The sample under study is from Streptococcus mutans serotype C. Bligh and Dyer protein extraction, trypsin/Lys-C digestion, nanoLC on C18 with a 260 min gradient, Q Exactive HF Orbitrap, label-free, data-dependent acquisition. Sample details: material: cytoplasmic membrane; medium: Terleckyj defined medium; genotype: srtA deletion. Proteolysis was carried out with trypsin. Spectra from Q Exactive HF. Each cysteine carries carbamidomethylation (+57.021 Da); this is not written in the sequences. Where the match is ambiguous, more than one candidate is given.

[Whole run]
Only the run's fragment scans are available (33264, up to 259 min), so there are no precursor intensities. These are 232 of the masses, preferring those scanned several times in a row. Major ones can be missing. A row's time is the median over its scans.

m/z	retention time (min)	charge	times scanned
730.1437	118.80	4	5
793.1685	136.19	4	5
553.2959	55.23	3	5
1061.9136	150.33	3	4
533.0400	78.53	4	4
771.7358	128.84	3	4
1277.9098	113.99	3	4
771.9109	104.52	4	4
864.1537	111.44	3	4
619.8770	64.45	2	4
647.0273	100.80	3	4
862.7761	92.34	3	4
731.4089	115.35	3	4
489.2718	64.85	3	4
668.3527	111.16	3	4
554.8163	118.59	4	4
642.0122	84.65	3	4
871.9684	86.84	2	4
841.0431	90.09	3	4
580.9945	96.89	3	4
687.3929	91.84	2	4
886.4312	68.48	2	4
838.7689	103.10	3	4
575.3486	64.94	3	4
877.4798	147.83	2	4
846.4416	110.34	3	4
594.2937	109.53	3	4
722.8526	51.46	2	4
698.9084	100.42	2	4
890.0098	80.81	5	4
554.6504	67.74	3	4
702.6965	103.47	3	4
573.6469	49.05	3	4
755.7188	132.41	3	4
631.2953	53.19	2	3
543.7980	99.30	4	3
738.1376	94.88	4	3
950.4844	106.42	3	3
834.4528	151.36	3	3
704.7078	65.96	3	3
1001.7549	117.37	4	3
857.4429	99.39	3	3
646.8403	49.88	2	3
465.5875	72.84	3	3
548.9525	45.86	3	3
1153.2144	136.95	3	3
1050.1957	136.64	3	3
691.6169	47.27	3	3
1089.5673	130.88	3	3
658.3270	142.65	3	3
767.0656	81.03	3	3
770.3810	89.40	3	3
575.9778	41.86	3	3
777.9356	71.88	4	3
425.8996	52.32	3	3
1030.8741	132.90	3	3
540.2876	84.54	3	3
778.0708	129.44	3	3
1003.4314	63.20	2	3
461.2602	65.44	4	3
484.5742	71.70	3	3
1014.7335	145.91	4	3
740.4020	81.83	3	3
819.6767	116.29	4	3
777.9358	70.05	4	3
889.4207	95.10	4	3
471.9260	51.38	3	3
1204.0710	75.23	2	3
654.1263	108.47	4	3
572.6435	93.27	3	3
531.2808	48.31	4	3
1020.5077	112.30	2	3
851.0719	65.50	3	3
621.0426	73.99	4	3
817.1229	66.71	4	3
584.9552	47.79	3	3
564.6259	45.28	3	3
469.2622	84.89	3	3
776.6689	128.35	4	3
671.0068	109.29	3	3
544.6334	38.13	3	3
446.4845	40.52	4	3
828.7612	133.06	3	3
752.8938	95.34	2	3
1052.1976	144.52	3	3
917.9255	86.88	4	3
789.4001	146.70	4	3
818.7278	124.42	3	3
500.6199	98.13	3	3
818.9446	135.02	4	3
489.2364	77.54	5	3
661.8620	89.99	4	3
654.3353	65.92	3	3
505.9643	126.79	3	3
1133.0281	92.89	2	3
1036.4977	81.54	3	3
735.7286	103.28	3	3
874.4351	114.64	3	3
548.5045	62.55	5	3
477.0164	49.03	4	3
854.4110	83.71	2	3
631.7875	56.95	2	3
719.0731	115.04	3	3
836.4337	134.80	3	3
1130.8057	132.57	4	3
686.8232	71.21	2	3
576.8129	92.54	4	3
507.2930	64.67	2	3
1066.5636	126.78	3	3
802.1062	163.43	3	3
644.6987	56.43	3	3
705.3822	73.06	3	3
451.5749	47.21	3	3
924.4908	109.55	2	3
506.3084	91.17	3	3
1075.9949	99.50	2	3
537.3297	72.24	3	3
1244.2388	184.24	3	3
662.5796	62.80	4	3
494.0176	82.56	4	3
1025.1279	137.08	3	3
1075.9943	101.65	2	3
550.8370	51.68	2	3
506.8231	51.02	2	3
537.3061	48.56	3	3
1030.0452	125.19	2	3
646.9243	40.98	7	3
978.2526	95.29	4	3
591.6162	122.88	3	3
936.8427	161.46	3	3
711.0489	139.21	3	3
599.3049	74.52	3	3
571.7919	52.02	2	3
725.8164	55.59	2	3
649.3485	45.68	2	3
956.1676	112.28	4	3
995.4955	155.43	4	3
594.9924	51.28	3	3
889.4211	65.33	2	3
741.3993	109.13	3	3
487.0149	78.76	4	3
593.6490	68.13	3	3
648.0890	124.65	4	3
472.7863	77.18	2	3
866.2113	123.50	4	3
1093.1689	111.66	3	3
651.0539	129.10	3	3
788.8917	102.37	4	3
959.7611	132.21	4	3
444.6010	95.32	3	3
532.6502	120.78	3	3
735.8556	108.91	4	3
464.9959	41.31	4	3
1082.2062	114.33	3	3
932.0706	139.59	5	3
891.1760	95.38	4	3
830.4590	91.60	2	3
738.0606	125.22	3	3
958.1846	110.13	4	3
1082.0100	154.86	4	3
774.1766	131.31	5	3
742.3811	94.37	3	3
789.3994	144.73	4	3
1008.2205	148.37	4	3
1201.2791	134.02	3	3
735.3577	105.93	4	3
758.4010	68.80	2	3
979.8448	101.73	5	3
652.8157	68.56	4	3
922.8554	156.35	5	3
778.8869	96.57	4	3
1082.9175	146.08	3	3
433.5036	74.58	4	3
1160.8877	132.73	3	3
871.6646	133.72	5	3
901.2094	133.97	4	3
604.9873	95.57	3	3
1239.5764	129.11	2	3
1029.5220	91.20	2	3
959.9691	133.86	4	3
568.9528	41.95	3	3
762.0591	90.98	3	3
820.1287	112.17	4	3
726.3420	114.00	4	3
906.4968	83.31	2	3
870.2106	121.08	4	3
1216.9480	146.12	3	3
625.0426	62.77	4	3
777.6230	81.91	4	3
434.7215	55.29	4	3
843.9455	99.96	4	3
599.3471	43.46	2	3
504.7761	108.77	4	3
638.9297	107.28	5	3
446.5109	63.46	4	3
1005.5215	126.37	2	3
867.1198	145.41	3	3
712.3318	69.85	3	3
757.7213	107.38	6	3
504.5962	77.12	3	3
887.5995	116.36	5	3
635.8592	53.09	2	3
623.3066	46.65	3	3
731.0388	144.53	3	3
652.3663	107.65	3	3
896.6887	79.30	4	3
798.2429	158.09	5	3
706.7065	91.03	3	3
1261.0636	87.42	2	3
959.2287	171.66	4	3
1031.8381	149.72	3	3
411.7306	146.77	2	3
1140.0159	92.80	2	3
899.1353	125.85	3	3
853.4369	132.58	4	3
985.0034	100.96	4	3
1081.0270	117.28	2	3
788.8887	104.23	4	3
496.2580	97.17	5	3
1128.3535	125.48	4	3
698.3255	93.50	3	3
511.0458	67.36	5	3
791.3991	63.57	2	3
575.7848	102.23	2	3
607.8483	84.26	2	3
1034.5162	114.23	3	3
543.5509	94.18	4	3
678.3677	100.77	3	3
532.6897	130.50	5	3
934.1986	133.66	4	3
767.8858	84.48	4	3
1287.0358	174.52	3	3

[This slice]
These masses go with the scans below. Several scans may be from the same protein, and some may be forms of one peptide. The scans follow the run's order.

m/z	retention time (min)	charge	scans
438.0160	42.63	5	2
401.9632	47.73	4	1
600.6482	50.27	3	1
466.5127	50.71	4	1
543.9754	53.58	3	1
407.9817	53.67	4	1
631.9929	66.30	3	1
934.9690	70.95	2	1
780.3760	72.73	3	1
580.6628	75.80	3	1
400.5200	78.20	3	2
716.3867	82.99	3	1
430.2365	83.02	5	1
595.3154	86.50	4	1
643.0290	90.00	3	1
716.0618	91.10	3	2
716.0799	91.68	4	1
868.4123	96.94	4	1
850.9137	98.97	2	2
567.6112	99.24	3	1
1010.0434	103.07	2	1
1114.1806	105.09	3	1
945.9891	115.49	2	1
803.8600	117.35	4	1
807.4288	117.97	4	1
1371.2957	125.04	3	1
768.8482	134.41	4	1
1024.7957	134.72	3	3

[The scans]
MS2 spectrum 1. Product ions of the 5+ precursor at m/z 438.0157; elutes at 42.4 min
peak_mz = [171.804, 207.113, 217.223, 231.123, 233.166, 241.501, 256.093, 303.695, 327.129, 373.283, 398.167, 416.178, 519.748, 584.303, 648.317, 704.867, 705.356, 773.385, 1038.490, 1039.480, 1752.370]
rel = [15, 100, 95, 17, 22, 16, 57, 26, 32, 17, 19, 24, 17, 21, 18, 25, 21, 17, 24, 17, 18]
Annotation: y(6) at 773.385; y(8) at 1038.490; y(8)(2+) at 519.748; y(10)(2+) at 648.317; y(11)(2+) at 704.867; b(5) at 416.178; b(3)-18 at 256.093; b(4)-18 at 327.129; b(5)-18 at 398.167
Possible sequences:
  N[Deamidated]GTAAQSFLEKHQDKYGYK - 90%

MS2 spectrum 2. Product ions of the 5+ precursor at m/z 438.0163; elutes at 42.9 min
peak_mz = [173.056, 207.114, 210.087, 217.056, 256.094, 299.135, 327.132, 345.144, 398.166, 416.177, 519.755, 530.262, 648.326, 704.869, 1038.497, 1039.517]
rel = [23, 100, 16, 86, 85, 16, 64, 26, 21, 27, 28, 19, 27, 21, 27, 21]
The same precursor as scan 1. Recurring here: scan 1's b(5), y(8), y(8)(2+), y(10)(2+) and y(11)(2+).
Annotation: y(4) at 530.262; y(8) at 1038.497; y(8)(2+) at 519.755; y(10)(2+) at 648.326; y(11)(2+) at 704.869; b(2) at 173.056; b(4) at 345.144; b(5) at 416.177; b(3)-18 at 256.094; b(4)-18 at 327.132; b(5)-18 at 398.166
Possible sequences:
  N[Deamidated]GTAAQSFLEKHQDKYGYK - 90%

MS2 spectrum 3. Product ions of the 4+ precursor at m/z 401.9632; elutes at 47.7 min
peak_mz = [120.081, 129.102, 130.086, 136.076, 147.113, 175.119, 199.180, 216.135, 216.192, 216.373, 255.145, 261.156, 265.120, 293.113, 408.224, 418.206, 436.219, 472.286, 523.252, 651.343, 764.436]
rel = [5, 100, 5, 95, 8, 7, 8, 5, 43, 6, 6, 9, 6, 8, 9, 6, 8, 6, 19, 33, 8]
Annotation: y(1) at 147.113; y(2) at 261.156; y(3) at 408.224; y(4) at 523.252; y(5) at 651.343; y(6) at 764.436; b(4) at 436.219; y(1)-18 at 129.102; y(1)-17 at 130.086; b(3)-18 at 255.145; b(4)-18 at 418.206; internal SK at 216.135; internal YE-28 at 265.120; internal YE at 293.113; immonium F at 120.081; immonium Y at 136.076
Possible sequences:
  GSKYEYLIKDFNK - 99%

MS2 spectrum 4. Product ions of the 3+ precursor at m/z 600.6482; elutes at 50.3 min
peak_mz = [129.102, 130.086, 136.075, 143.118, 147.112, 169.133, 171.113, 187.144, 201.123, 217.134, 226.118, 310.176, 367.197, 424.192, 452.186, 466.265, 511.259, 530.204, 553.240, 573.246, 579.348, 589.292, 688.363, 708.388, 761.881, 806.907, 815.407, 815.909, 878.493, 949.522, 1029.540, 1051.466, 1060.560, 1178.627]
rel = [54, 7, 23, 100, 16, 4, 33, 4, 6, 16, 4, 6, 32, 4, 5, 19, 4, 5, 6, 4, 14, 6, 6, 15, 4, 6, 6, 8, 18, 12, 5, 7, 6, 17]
Annotation: y(1) at 147.112; y(2) at 310.176; y(3) at 367.197; y(4) at 466.265; y(5) at 579.348; y(6) at 708.388; y(8) at 878.493; y(9) at 949.522; y(11) at 1178.627; y(15)(2+) at 815.407; b(2) at 171.113; y(1)-18 at 129.102; y(1)-17 at 130.086; y(10)-17 at 1060.560; y(15)-17(2+) at 806.907; a(2) at 143.118; internal ANEH at 452.186; immonium Y at 136.075; y(15)(2+) M+1 at 815.909
Possible sequences:
  GLANEHTQAGIEIVGYK - 99%

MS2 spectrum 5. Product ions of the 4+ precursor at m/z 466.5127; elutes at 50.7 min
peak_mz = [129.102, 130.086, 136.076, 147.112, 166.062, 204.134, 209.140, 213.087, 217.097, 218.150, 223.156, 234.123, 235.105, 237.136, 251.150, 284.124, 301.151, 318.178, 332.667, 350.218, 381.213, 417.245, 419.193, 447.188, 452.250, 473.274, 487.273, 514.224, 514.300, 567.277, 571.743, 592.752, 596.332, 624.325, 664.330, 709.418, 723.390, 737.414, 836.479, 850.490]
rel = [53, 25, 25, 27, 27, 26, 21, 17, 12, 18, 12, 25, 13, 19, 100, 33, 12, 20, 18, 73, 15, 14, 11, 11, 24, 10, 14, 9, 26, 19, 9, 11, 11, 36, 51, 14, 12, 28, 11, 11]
Annotation: y(1) at 147.112; y(2) at 218.150; y(3) at 381.213; y(4) at 452.250; y(5) at 567.277; y(6) at 664.330; y(6)(2+) at 332.667; b(2) at 251.150; b(3) at 350.218; b(7) at 836.479; b(8)(2+) at 487.273; y(1)-18 at 129.102; y(1)-17 at 130.086; a(2) at 223.156; internal HV-28 at 209.140; internal PD at 213.087; internal HV at 237.136; internal PDA at 284.124; internal PDAY at 447.188; internal PFKNH at 624.325; internal PFKNHI at 737.414; immonium Y at 136.076
Possible sequences:
  IHVPFKNHIIPDAYAK - 99%

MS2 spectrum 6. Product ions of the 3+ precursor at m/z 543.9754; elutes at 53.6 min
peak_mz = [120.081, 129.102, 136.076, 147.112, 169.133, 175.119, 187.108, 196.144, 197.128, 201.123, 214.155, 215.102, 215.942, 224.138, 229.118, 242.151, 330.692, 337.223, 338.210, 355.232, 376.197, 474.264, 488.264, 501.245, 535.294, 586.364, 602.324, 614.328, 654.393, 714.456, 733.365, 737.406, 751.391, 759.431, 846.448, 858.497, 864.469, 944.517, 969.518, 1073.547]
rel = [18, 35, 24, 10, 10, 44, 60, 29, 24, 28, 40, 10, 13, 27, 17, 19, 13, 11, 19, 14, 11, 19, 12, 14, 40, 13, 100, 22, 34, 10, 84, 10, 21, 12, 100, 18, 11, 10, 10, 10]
Annotation: y(1) at 175.119; y(5)(2+) at 330.692; y(8)(2+) at 488.264; y(10)(2+) at 602.324; b(6) at 654.393; b(2)-17(2+) at 120.081
Possible sequences:
  RVLGLDLSDESLRR with an M+1 precursor - 65%

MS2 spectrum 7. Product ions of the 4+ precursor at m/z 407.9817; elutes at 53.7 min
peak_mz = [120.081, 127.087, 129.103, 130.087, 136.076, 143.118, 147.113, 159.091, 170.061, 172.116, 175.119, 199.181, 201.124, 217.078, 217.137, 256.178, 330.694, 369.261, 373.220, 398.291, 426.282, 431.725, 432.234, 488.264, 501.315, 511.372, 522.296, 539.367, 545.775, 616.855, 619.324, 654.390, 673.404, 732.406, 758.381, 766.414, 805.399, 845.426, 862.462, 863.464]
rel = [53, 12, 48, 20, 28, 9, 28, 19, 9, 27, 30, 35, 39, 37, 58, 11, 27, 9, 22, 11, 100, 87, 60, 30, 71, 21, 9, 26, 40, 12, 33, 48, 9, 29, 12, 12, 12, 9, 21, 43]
Annotation: y(1) at 175.119; y(5)(2+) at 330.694; y(7)(2+) at 431.725; y(8)(2+) at 488.264; y(9)(2+) at 545.775; b(2) at 256.178; b(3) at 369.261; b(4) at 426.282; b(5) at 539.367; b(6) at 654.390; y(6)-17 at 758.381; b(2)-17(2+) at 120.081; a(5) at 511.372
Possible sequences:
  RVLGLDLSDESLRR - 99%

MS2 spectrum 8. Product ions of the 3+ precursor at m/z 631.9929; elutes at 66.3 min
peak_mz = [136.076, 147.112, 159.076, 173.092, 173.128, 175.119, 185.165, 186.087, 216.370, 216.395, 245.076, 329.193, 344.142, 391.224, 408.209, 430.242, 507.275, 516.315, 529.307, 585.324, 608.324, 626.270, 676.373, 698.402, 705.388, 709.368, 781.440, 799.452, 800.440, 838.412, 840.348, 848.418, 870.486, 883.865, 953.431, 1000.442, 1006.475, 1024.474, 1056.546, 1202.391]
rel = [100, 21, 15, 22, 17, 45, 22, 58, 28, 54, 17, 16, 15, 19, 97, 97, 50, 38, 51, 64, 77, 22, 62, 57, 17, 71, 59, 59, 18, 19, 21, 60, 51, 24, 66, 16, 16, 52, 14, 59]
Annotation: y(1) at 147.112; y(4) at 408.209; y(5) at 507.275; y(6) at 608.324; y(7) at 709.368; y(8) at 838.412; y(9) at 953.431; y(10) at 1024.474; b(5) at 585.324; b(6) at 698.402; b(7) at 799.452; b(8) at 870.486; b(10) at 1056.546; y(10)-18 at 1006.475; b(7)-18 at 781.440; b(7)-18(2+) at 391.224; internal TA at 173.092; internal DE at 245.076; internal LDD at 344.142
Possible sequences:
  KLDDLLTAADETTVSSSK - 99%

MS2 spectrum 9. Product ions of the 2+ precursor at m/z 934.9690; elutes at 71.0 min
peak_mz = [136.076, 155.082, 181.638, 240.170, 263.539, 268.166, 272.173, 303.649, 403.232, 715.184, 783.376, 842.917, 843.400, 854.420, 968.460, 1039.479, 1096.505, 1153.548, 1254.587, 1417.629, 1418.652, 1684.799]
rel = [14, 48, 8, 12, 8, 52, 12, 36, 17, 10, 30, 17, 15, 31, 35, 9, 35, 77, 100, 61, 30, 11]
Annotation: y(2) at 272.173; y(7) at 783.376; y(8) at 854.420; y(9) at 968.460; y(10) at 1039.479; y(11) at 1096.505; y(12) at 1153.548; y(13) at 1254.587; y(14) at 1417.629; y(17) at 1684.799; y(17)(2+) at 842.917; internal PG at 155.082; internal IPG at 268.166; immonium Y at 136.076
Possible sequences:
  AIPGLYTGGANAGGYYAPR - 99%

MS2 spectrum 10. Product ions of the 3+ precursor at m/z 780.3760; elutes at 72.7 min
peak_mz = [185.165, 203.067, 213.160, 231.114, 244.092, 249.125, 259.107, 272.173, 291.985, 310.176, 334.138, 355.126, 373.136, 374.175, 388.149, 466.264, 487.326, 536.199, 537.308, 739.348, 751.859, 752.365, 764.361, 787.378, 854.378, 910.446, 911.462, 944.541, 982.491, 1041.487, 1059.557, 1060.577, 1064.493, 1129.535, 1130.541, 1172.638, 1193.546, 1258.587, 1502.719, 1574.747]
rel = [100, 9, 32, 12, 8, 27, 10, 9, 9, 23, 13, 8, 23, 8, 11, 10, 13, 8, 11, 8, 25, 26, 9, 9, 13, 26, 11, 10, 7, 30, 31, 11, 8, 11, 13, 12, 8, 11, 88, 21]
Annotation: y(2) at 310.176; y(4) at 537.308; y(6) at 739.348; y(7) at 854.378; y(8) at 982.491; y(9) at 1129.535; y(10) at 1258.587; y(12) at 1502.719; y(12)(2+) at 751.859; y(13)(2+) at 787.378; b(2) at 213.160; y(15)-18(2+) at 910.446; a(2) at 185.165; internal SD at 203.067; internal DQ at 244.092; internal PFEFKD at 764.361; y(12)(2+) M+1 at 752.365; y(9) M+1 at 1130.541
Possible sequences:
  IVSDSTYAPFEFKDSDQVYK - 99%

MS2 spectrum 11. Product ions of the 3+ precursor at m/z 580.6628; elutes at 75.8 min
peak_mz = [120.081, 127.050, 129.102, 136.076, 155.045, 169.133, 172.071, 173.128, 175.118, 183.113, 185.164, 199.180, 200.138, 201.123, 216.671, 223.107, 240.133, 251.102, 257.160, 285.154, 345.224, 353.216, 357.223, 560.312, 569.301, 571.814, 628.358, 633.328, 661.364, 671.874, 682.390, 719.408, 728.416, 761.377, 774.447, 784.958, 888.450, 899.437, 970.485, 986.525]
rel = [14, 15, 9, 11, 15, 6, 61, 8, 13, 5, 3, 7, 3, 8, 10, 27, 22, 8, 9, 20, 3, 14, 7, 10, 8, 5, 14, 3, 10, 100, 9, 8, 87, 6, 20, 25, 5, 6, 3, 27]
Annotation: y(1) at 175.118; y(3) at 345.224; y(5) at 560.312; y(6) at 661.364; y(7) at 774.447; y(9) at 986.525; y(10)(2+) at 571.814; y(11)(2+) at 628.358; y(12)(2+) at 671.874; y(13)(2+) at 728.416; y(14)(2+) at 784.958; b(2) at 172.071; b(3) at 285.154; y(13)-18(2+) at 719.408; b(2)-17 at 155.045; a(3) at 257.160; internal LS-28 at 173.128; internal LS-18 at 183.113; internal LS at 201.123; internal SLR at 357.223
Possible sequences:
  GNLLSLRPDITSQIGR - 99%

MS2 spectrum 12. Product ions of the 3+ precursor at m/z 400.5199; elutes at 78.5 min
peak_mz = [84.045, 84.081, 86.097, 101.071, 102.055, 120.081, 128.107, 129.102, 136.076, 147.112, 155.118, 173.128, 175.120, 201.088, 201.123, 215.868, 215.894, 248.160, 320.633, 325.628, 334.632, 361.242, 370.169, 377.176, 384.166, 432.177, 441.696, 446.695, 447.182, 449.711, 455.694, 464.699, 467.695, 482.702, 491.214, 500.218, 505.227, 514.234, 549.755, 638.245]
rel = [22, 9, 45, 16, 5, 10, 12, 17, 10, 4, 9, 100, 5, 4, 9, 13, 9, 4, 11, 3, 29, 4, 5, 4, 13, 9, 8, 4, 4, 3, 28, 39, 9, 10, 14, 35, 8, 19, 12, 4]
Annotation: no assignments
Possible sequences: not identified

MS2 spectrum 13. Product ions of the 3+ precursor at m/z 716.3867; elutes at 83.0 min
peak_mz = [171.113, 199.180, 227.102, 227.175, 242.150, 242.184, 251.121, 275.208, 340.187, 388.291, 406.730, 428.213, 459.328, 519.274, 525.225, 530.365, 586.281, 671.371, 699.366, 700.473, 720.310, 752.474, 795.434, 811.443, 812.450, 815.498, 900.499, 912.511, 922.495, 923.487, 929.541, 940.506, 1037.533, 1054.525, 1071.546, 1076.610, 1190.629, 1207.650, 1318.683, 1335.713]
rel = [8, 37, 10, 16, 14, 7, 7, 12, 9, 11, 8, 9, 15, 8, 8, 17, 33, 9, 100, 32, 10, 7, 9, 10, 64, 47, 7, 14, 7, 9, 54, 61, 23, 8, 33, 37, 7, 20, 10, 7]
Annotation: y(2) at 275.208; y(3) at 388.291; y(4) at 459.328; y(5) at 530.365; y(7) at 700.473; y(8) at 815.498; y(9) at 929.541; y(10) at 1076.610; y(11) at 1207.650; y(12) at 1335.713; b(6) at 586.281; b(7) at 699.366; b(8) at 812.450; b(8)(2+) at 406.730; b(9) at 940.506; b(10) at 1071.546; y(9)-17 at 912.511; y(11)-17 at 1190.629; y(12)-17 at 1318.683; b(9)-18 at 922.495; b(9)-17 at 923.487; b(10)-17 at 1054.525; a(7) at 671.371; internal GL at 171.113; internal LI-28 at 199.180; internal PE at 227.102; internal LI at 227.175; internal IQ at 242.150; internal LK at 242.184; internal PEL at 340.187
Possible sequences:
  KGSSPELIQMFNN[Deamidated]GLAALKK - 99%

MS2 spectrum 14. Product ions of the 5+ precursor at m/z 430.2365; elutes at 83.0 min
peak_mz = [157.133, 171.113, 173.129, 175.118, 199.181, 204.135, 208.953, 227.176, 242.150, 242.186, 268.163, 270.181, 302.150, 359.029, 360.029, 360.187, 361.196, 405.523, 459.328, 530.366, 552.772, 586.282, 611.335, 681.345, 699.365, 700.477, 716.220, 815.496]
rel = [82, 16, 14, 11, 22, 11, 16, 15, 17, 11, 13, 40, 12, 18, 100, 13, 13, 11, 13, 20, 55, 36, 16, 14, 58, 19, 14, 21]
The same neutral mass as scan 13, in a different charge state and at about the same time. Shared peaks include scan 13's b(6), b(7), y(4), y(5), y(7) and y(8).
Annotation: y(4) at 459.328; y(5) at 530.366; y(7) at 700.477; y(8) at 815.496; b(4) at 360.187; b(6) at 586.282; b(7) at 699.365; internal GLA at 242.150
Possible sequences:
  KGSSPELIQMFNN[Deamidated]GLAALKK - 90%

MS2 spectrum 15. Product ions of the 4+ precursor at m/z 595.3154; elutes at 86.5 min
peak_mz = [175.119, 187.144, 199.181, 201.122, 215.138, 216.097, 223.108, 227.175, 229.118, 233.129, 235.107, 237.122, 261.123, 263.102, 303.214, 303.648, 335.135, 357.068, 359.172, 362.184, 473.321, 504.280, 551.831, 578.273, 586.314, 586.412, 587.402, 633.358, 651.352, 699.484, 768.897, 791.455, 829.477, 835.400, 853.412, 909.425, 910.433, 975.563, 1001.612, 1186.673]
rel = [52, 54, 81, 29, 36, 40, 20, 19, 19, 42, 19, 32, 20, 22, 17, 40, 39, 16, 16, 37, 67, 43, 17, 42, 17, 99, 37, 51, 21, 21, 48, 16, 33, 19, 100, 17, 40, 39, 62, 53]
Annotation: y(2) at 303.214; y(4) at 473.321; y(5) at 586.412; y(6) at 699.484; y(9) at 1001.612; y(10)(2+) at 551.831; y(11)(2+) at 633.358; b(4) at 504.280; b(5) at 651.352; b(7) at 853.412; b(7)-18 at 835.400
Possible sequences:
  KIFDFSDPYYTSNTLLAVRK - 99%

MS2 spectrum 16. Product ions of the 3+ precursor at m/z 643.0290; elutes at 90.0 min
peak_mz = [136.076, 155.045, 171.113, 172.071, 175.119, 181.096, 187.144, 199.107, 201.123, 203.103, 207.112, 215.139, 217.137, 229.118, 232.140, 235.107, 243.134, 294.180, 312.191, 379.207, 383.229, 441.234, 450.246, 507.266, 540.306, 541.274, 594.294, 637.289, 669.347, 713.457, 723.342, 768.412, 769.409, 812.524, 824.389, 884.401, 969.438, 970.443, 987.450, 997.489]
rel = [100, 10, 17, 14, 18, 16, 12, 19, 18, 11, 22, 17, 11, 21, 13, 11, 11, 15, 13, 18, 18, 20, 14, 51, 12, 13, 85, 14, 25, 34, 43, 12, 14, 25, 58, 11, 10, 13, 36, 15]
Annotation: y(7) at 713.457; y(8) at 812.524; b(2) at 215.139; a(2) at 187.144
Possible sequences:
  ITIQDESSQLVAPTLAIK - 60%
Likely also present: GNPTLEVEVYTESGAFGR/3 at m/z 642.65, with b(2) at 172.071; y(1) at 175.119; y(2) at 232.140; y(3) at 379.207; y(4) at 450.246; y(5) at 507.266; y(7) at 723.342; y(8) at 824.389; y(9) at 987.450

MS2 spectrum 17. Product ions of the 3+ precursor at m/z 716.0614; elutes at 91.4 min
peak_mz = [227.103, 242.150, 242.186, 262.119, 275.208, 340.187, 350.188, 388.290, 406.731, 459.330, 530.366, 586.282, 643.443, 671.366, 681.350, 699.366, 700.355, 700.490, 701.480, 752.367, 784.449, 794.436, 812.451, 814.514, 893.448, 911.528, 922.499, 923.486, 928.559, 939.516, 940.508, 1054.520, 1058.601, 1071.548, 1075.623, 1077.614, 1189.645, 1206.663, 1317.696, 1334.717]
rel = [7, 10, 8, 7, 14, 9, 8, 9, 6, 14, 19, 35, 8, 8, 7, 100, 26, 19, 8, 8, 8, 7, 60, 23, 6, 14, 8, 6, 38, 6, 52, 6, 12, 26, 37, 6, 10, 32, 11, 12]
Relative to scan 13, this peptide measures about 0.98 Da lighter. Shared peaks include scan 13's b(8), b(8)(2+), b(9), b(10), y(2), y(3), y(4) and y(5). Moved by the same mass: scan 13's y(8) to 814.514, y(9) to 928.559, y(10) to 1075.623, y(11) to 1206.663, y(12) to 1334.717.
Annotation: y(2) at 275.208; y(3) at 388.290; y(4) at 459.330; y(5) at 530.366; y(6) at 643.443; y(8) at 814.514; y(9) at 928.559; y(10) at 1075.623; y(11) at 1206.663; y(12) at 1334.717; b(6) at 586.282; b(7) at 699.366; b(7)(2+) at 350.188; b(8) at 812.451; b(8)(2+) at 406.731; b(9) at 940.508; b(10) at 1071.548; b(14)(2+) at 752.367; y(9)-17 at 911.528; y(10)-17 at 1058.601; y(11)-17 at 1189.645; y(12)-17 at 1317.696; b(7)-18 at 681.350; b(8)-18 at 794.436; b(9)-18 at 922.499; b(9)-17 at 923.486; b(10)-17 at 1054.520; internal PE at 227.103; internal IQ at 242.150; internal LK at 242.186; internal FN at 262.119; internal PEL at 340.187
Possible sequences:
  KGSSPELIQMFNNGLAALKK - 99%

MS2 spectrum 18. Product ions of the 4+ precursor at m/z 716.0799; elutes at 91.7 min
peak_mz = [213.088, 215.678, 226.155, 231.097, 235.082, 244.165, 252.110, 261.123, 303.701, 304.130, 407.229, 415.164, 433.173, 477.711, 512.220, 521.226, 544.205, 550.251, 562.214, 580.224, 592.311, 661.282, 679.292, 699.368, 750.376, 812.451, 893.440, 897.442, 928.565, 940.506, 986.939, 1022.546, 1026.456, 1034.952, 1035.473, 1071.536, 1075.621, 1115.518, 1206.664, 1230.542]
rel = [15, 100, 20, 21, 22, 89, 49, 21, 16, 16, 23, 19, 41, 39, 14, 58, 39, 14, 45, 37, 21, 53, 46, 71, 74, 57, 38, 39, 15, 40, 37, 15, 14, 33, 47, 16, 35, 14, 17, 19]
Annotation: no assignments
Possible sequences: not identified
Seems to contain ions of: KGSSPELIQMFNNGLAALKK/3 at m/z 716.06, with b(7) at 699.368; b(8) at 812.451; b(9) at 940.506; y(10) at 1075.621; y(11) at 1206.664

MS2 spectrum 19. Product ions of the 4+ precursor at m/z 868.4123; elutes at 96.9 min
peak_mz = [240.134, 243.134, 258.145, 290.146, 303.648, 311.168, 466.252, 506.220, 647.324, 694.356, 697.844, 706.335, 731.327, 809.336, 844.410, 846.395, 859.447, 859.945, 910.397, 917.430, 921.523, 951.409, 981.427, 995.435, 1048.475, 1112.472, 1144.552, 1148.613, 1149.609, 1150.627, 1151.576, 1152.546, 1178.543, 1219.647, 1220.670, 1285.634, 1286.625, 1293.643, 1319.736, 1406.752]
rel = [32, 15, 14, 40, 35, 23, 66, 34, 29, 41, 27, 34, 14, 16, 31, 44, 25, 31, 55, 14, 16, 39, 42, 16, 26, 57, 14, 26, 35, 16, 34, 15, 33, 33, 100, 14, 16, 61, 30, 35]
Annotation: y(2) at 290.146; y(4) at 506.220; y(6) at 706.335; y(8) at 910.397; y(9) at 981.427; y(10) at 1112.472; b(11) at 1144.552; y(8)-64 at 846.395; y(9)-64 at 917.430; y(10)-64 at 1048.475
Possible sequences:
  IKTENPGFDAALNTVQSSQADAVMAGM[Oxidation]SITDDR with an M+1 precursor - 55%

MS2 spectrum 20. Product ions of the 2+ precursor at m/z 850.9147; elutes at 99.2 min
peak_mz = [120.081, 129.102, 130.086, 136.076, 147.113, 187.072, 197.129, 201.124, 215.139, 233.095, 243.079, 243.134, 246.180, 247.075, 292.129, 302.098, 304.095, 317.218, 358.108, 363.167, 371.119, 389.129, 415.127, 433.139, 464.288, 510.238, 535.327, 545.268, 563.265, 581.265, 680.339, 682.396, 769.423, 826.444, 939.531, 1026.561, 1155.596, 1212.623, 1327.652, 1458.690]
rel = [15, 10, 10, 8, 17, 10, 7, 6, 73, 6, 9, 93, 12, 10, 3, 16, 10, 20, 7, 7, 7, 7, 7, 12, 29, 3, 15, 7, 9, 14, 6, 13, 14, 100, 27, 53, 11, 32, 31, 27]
Annotation: y(1) at 147.113; y(2) at 246.180; y(3) at 317.218; y(4) at 464.288; y(5) at 535.327; y(6) at 682.396; y(7) at 769.423; y(8) at 826.444; y(9) at 939.531; y(10) at 1026.561; y(11) at 1155.596; y(12) at 1212.623; y(13) at 1327.652; y(14) at 1458.690; b(2) at 243.134; y(1)-18 at 129.102; y(1)-17 at 130.086; a(2) at 215.139; internal GE at 187.072; internal SI at 201.124; internal MD at 247.075; internal GSF at 292.129; internal DGE at 302.098; internal MDG at 304.095; internal GSFA at 363.167; internal DGES at 389.129; internal EMDG at 433.139; immonium F at 120.081
Possible sequences:
  IEMDGESIGSFAFAVK - 99%

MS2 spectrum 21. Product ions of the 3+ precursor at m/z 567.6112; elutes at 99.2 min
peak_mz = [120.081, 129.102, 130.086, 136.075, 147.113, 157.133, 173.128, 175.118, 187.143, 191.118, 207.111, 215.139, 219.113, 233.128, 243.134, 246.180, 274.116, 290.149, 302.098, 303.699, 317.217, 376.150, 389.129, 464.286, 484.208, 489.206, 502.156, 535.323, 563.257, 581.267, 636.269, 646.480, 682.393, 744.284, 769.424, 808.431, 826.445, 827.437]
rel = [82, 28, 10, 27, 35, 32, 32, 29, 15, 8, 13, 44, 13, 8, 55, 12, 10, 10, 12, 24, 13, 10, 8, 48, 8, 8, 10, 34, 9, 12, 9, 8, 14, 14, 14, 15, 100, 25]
Same neutral mass as scan 20, at another charge and at about the same time. Recurring here: scan 20's y(1), y(2), y(3), y(4), y(5), y(6), y(7) and y(8).
Annotation: y(1) at 147.113; y(2) at 246.180; y(3) at 317.217; y(4) at 464.286; y(5) at 535.323; y(6) at 682.393; y(7) at 769.424; y(8) at 826.445; b(2) at 243.134; b(4) at 489.206; y(1)-18 at 129.102; y(1)-17 at 130.086; y(8)-18 at 808.431; b(7)-18 at 744.284; a(2) at 215.139; internal FA-28 at 191.118; internal FA at 219.113; internal AFA at 290.149; internal DGE at 302.098; internal DGES at 389.129; immonium F at 120.081
Possible sequences:
  IEMDGESIGSFAFAVK - 99%

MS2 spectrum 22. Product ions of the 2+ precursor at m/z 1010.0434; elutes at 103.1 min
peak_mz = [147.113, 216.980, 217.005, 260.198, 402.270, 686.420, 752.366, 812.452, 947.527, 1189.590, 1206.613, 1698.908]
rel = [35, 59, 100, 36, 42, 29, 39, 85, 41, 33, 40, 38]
Annotation: y(1) at 147.113; y(2) at 260.198; y(4) at 402.270; y(7) at 686.420; y(9) at 947.527; y(11) at 1206.613; b(8) at 812.452; b(14)(2+) at 752.366; y(11)-17 at 1189.590
Possible sequences:
  KGSSPELIQMFNNGLAALK with an M+1 precursor - 90%

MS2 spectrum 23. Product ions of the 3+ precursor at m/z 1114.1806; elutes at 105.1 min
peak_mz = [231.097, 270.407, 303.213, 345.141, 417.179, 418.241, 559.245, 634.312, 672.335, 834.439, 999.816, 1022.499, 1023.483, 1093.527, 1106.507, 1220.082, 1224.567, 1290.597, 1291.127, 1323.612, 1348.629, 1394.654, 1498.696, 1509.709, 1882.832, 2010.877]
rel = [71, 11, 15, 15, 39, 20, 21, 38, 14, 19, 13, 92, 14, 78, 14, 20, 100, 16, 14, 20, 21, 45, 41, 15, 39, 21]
Annotation: y(2) at 303.213; y(3) at 418.241; y(5) at 634.312; y(7) at 834.439; y(9) at 1022.499; y(10) at 1093.527; y(11) at 1224.567; y(13) at 1394.654; y(14) at 1509.709; y(18) at 1882.832; y(29)(2+) at 1498.696; b(2) at 231.097; b(3) at 345.141; internal PGFD at 417.179; internal PGFDAA at 559.245
Possible sequences:
  TENPGFDAALNTVQSSQADAVMAGMSITDDRK - 90%

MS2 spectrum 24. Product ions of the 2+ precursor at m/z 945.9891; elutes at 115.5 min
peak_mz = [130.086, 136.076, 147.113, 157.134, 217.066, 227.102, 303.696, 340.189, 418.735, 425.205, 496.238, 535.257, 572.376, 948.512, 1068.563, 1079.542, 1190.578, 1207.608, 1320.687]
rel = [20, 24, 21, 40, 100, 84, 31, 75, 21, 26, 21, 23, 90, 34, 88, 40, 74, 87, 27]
Annotation: y(1) at 147.113; y(6) at 572.376; y(9) at 948.512; y(10) at 1079.542; y(11) at 1207.608; y(12) at 1320.687; y(1)-17 at 130.086; y(11)-17 at 1190.578; internal PE at 227.102
Possible sequences:
  GSSPELIQMFNN[Deamidated]GLAALK - 85%

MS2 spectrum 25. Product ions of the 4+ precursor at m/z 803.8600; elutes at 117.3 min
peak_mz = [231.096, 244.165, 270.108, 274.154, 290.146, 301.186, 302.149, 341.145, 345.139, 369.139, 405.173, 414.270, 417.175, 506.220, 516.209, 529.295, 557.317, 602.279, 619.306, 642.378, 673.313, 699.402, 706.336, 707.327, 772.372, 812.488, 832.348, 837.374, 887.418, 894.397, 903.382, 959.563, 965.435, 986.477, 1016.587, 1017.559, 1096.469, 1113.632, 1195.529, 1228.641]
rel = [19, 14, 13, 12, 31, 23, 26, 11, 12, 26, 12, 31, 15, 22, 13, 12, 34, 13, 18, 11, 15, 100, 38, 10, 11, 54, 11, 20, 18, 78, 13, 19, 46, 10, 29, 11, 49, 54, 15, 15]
Against scan 23, this peptide measures about 128.11 Da lighter. Recurring here: that scan's b(2) and b(3). Shifted by that mass: that scan's y(7) to 706.336 (y(6) here), y(9) to 894.397 (y(8) here), y(10) to 965.435 (y(9) here), y(11) to 1096.469 (y(10) here).
Annotation: y(2) at 290.146; y(3) at 405.173; y(4) at 506.220; y(5) at 619.306; y(6) at 706.336; y(7) at 837.374; y(8) at 894.397; y(9) at 965.435; y(10) at 1096.469; y(11) at 1195.529; b(2) at 231.096; b(3) at 345.139; b(8) at 832.348; b(9) at 903.382; y(5)-17 at 602.279; internal PGF at 302.149; internal ENP at 341.145; internal PGFD at 417.175
Possible sequences:
  TENPGFDAALNTVQSSQADAVMAGMSITDDR - 90%

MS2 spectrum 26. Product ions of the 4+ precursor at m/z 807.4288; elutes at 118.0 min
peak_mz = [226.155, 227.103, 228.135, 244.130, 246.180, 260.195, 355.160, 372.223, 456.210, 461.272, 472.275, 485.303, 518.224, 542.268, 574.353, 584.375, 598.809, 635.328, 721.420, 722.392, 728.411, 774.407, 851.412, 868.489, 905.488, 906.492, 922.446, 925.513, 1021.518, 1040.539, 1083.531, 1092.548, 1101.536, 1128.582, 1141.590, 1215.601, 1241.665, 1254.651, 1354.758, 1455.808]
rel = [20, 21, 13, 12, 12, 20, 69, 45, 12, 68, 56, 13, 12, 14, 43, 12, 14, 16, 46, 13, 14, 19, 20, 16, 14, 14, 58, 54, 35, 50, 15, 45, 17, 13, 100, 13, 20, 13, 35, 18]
Annotation: y(2) at 246.180; y(4) at 461.272; y(5) at 574.353; y(6) at 721.420; y(7) at 868.489; y(8) at 925.513; y(9) at 1040.539; y(10) at 1141.590; y(11) at 1254.651; b(3) at 372.223; b(4) at 485.303; b(5) at 584.375; b(12) at 1354.758; b(13) at 1455.808; b(13)(2+) at 728.411; b(16)(2+) at 905.488; internal PE at 227.103; internal QV at 228.135; internal KD at 244.130; internal PEQ at 355.160; internal TPEQ at 456.210; internal PEQY at 518.224
Possible sequences:
  KKDIVVDGCLLITPEQYLTDGFFISQVK - 99%

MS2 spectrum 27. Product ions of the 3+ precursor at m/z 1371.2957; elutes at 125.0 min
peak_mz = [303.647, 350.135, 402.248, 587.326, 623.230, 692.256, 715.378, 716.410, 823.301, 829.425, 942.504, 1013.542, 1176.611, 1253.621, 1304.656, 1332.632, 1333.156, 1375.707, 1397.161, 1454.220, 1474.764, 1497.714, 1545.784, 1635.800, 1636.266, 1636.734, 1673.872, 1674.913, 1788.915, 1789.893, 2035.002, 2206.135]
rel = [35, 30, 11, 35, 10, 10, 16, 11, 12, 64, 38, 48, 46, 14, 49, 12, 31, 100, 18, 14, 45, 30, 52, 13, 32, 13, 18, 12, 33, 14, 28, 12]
Annotation: y(3) at 402.248; y(5) at 587.326; y(6) at 715.378; y(7) at 829.425; y(8) at 942.504; y(9) at 1013.542; y(10) at 1176.611; y(11) at 1304.656; y(12) at 1375.707; y(13) at 1474.764; y(14) at 1545.784; y(16) at 1788.915; y(18) at 2035.002; y(23)(2+) at 1253.621; y(25)(2+) at 1332.632; y(26)(2+) at 1397.161; y(30)(2+) at 1635.800; b(3) at 350.135; b(6) at 623.230; b(7)-18 at 692.256; b(8)-18 at 823.301
Possible sequences:
  SFDTGDSMYNSLESASVDAVMDDKAVAQYAINQGQNLR with an M+1 precursor - 90%
  SFDTGDSMYN[Deamidated]SLESASVDAVMDDKAVAQYAINQGQNLR - 10%

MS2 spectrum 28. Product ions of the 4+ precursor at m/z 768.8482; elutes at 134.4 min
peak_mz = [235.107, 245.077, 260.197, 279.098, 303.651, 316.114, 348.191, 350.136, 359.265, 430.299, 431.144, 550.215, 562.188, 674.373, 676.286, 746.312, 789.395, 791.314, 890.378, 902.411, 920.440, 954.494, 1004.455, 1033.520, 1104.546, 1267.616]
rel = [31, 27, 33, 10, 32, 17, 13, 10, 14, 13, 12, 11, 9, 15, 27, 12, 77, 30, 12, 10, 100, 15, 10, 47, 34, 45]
Annotation: y(2) at 260.197; y(3) at 359.265; y(4) at 430.299; y(6) at 674.373; y(7) at 789.395; y(8) at 920.440; y(9) at 1033.520; y(10) at 1104.546; y(11) at 1267.616; b(2) at 235.107; b(3) at 350.136; b(5) at 550.215; internal DE at 245.077; internal YD at 279.098; internal DEA at 316.114; internal IYA at 348.191
Possible sequences:
  SFDEASTMYDSLNSGSIYALMDDEAVLK - 90%

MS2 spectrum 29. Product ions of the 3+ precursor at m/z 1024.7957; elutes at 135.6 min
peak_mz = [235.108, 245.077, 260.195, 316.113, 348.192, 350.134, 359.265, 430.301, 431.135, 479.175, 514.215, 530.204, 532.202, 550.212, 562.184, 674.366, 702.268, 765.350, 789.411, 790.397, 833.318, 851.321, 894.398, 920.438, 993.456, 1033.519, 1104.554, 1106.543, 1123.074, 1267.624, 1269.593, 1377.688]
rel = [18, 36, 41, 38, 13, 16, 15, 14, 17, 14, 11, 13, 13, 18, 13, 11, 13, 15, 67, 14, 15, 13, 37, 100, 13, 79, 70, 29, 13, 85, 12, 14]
The same neutral mass as scan 28, at another charge. The peaks in common include that scan's y(2), y(3), y(4), y(6), y(8), y(9), y(10) and y(11).
Annotation: y(2) at 260.195; y(3) at 359.265; y(4) at 430.301; y(6) at 674.366; y(8) at 920.438; y(9) at 1033.519; y(10) at 1104.554; y(11) at 1267.624; b(2) at 235.108; b(3) at 350.134; b(4) at 479.175; b(5) at 550.212; b(5)-18 at 532.202; b(8)-18 at 851.321; internal DE at 245.077; internal DEA at 316.113; internal IYA at 348.192
Possible sequences:
  SFDEASTMYDSLNSGSIYALMDDEAVLK - 90%

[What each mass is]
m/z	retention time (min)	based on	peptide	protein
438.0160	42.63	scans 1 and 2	N[Deamidated]GTAAQSFLEKHQDKYGYK	ABC transporter substrate-binding protein/permease (A0AAX1K5A2)
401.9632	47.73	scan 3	GSKYEYLIKDFNK	ABC transporter substrate-binding protein/permease (A0AAX1K5A2)
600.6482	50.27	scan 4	GLANEHTQAGIEIVGYK	hisZ
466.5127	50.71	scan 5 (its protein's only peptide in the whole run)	IHVPFKNHIIPDAYAK	YbhB/YbcL family Raf kinase inhibitor-like protein (A0AAX1K4E0) (rests on one peptide)
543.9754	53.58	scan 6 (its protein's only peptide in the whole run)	RVLGLDLSDESLRR with an M+1 precursor (uncertain)	Methyltransferase domain-containing protein (Q8DSZ1), if the peptide is right (rests on one peptide)
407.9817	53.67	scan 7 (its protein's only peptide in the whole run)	RVLGLDLSDESLRR	Methyltransferase domain-containing protein (Q8DSZ1) (rests on one peptide)
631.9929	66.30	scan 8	KLDDLLTAADETTVSSSK	ORF2
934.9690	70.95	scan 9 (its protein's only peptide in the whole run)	AIPGLYTGGANAGGYYAPR	Putative reductase (A0A0A1H7R0) (rests on one peptide)
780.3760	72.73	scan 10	IVSDSTYAPFEFKDSDQVYK	ABC transporter substrate-binding protein/permease (A0AAX1K5A2)
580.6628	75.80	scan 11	GNLLSLRPDITSQIGR	hisZ
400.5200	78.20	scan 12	unlabelled	-
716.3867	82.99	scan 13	KGSSPELIQMFNN[Deamidated]GLAALKK	ABC transporter substrate-binding protein/permease (A0AAX1K5A2)
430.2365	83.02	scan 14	KGSSPELIQMFNN[Deamidated]GLAALKK	ABC transporter substrate-binding protein/permease (A0AAX1K5A2)
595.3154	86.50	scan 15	KIFDFSDPYYTSNTLLAVRK	ABC transporter substrate-binding protein/permease (A0AAX1K5A2)
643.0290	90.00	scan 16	ITIQDESSQLVAPTLAIK (uncertain)	rsmB, if the peptide is right
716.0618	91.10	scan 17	KGSSPELIQMFNNGLAALKK	ABC transporter substrate-binding protein/permease (A0AAX1K5A2)
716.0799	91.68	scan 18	unlabelled	-
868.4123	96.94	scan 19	IKTENPGFDAALNTVQSSQADAVMAGM[Oxidation]SITDDR with an M+1 precursor (uncertain)	ABC transporter substrate-binding protein/permease (A0AAX1K5A2), if the peptide is right
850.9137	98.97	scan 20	IEMDGESIGSFAFAVK	ABC transporter substrate-binding protein/permease (A0AAX1K5A2)
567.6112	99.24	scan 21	IEMDGESIGSFAFAVK	ABC transporter substrate-binding protein/permease (A0AAX1K5A2)
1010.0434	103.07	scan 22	KGSSPELIQMFNNGLAALK with an M+1 precursor	ABC transporter substrate-binding protein/permease (A0AAX1K5A2)
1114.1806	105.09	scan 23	TENPGFDAALNTVQSSQADAVMAGMSITDDRK	ABC transporter substrate-binding protein/permease (A0AAX1K5A2)
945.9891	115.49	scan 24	GSSPELIQMFNN[Deamidated]GLAALK	ABC transporter substrate-binding protein/permease (A0AAX1K5A2)
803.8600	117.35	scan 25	TENPGFDAALNTVQSSQADAVMAGMSITDDR	ABC transporter substrate-binding protein/permease (A0AAX1K5A2)
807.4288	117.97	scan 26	KKDIVVDGCLLITPEQYLTDGFFISQVK	rsmB
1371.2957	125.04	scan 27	SFDTGDSMYNSLESASVDAVMDDKAVAQYAINQGQNLR with an M+1 precursor	ABC transporter substrate-binding protein/permease (A0AAX1K5A2)
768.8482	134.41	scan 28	SFDEASTMYDSLNSGSIYALMDDEAVLK	ABC transporter substrate-binding protein/permease (A0AAX1K5A2)
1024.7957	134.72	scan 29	SFDEASTMYDSLNSGSIYALMDDEAVLK	ABC transporter substrate-binding protein/permease (A0AAX1K5A2)

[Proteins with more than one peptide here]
- Scans 1, 2, 3, 10, 13, 14, 15, 17, 20, 21, 22, 23, 24, 25, 27, 28 and 29: 12 peptides of ABC transporter substrate-binding protein/permease (IGS65_004085, A0AAX1K5A2). These scans cover residues 30-49, 139-157, 160-213, 215-227, 316-367, 407-434 and 461-480 of its 728 residues. Scan 19 may belong here too.
- Scans 4 and 11: 2 peptides of ATP phosphoribosyltransferase regulatory subunit (hisZ, Q8DTQ5). These scans cover residues 67-82 and 110-126 of its 320 residues.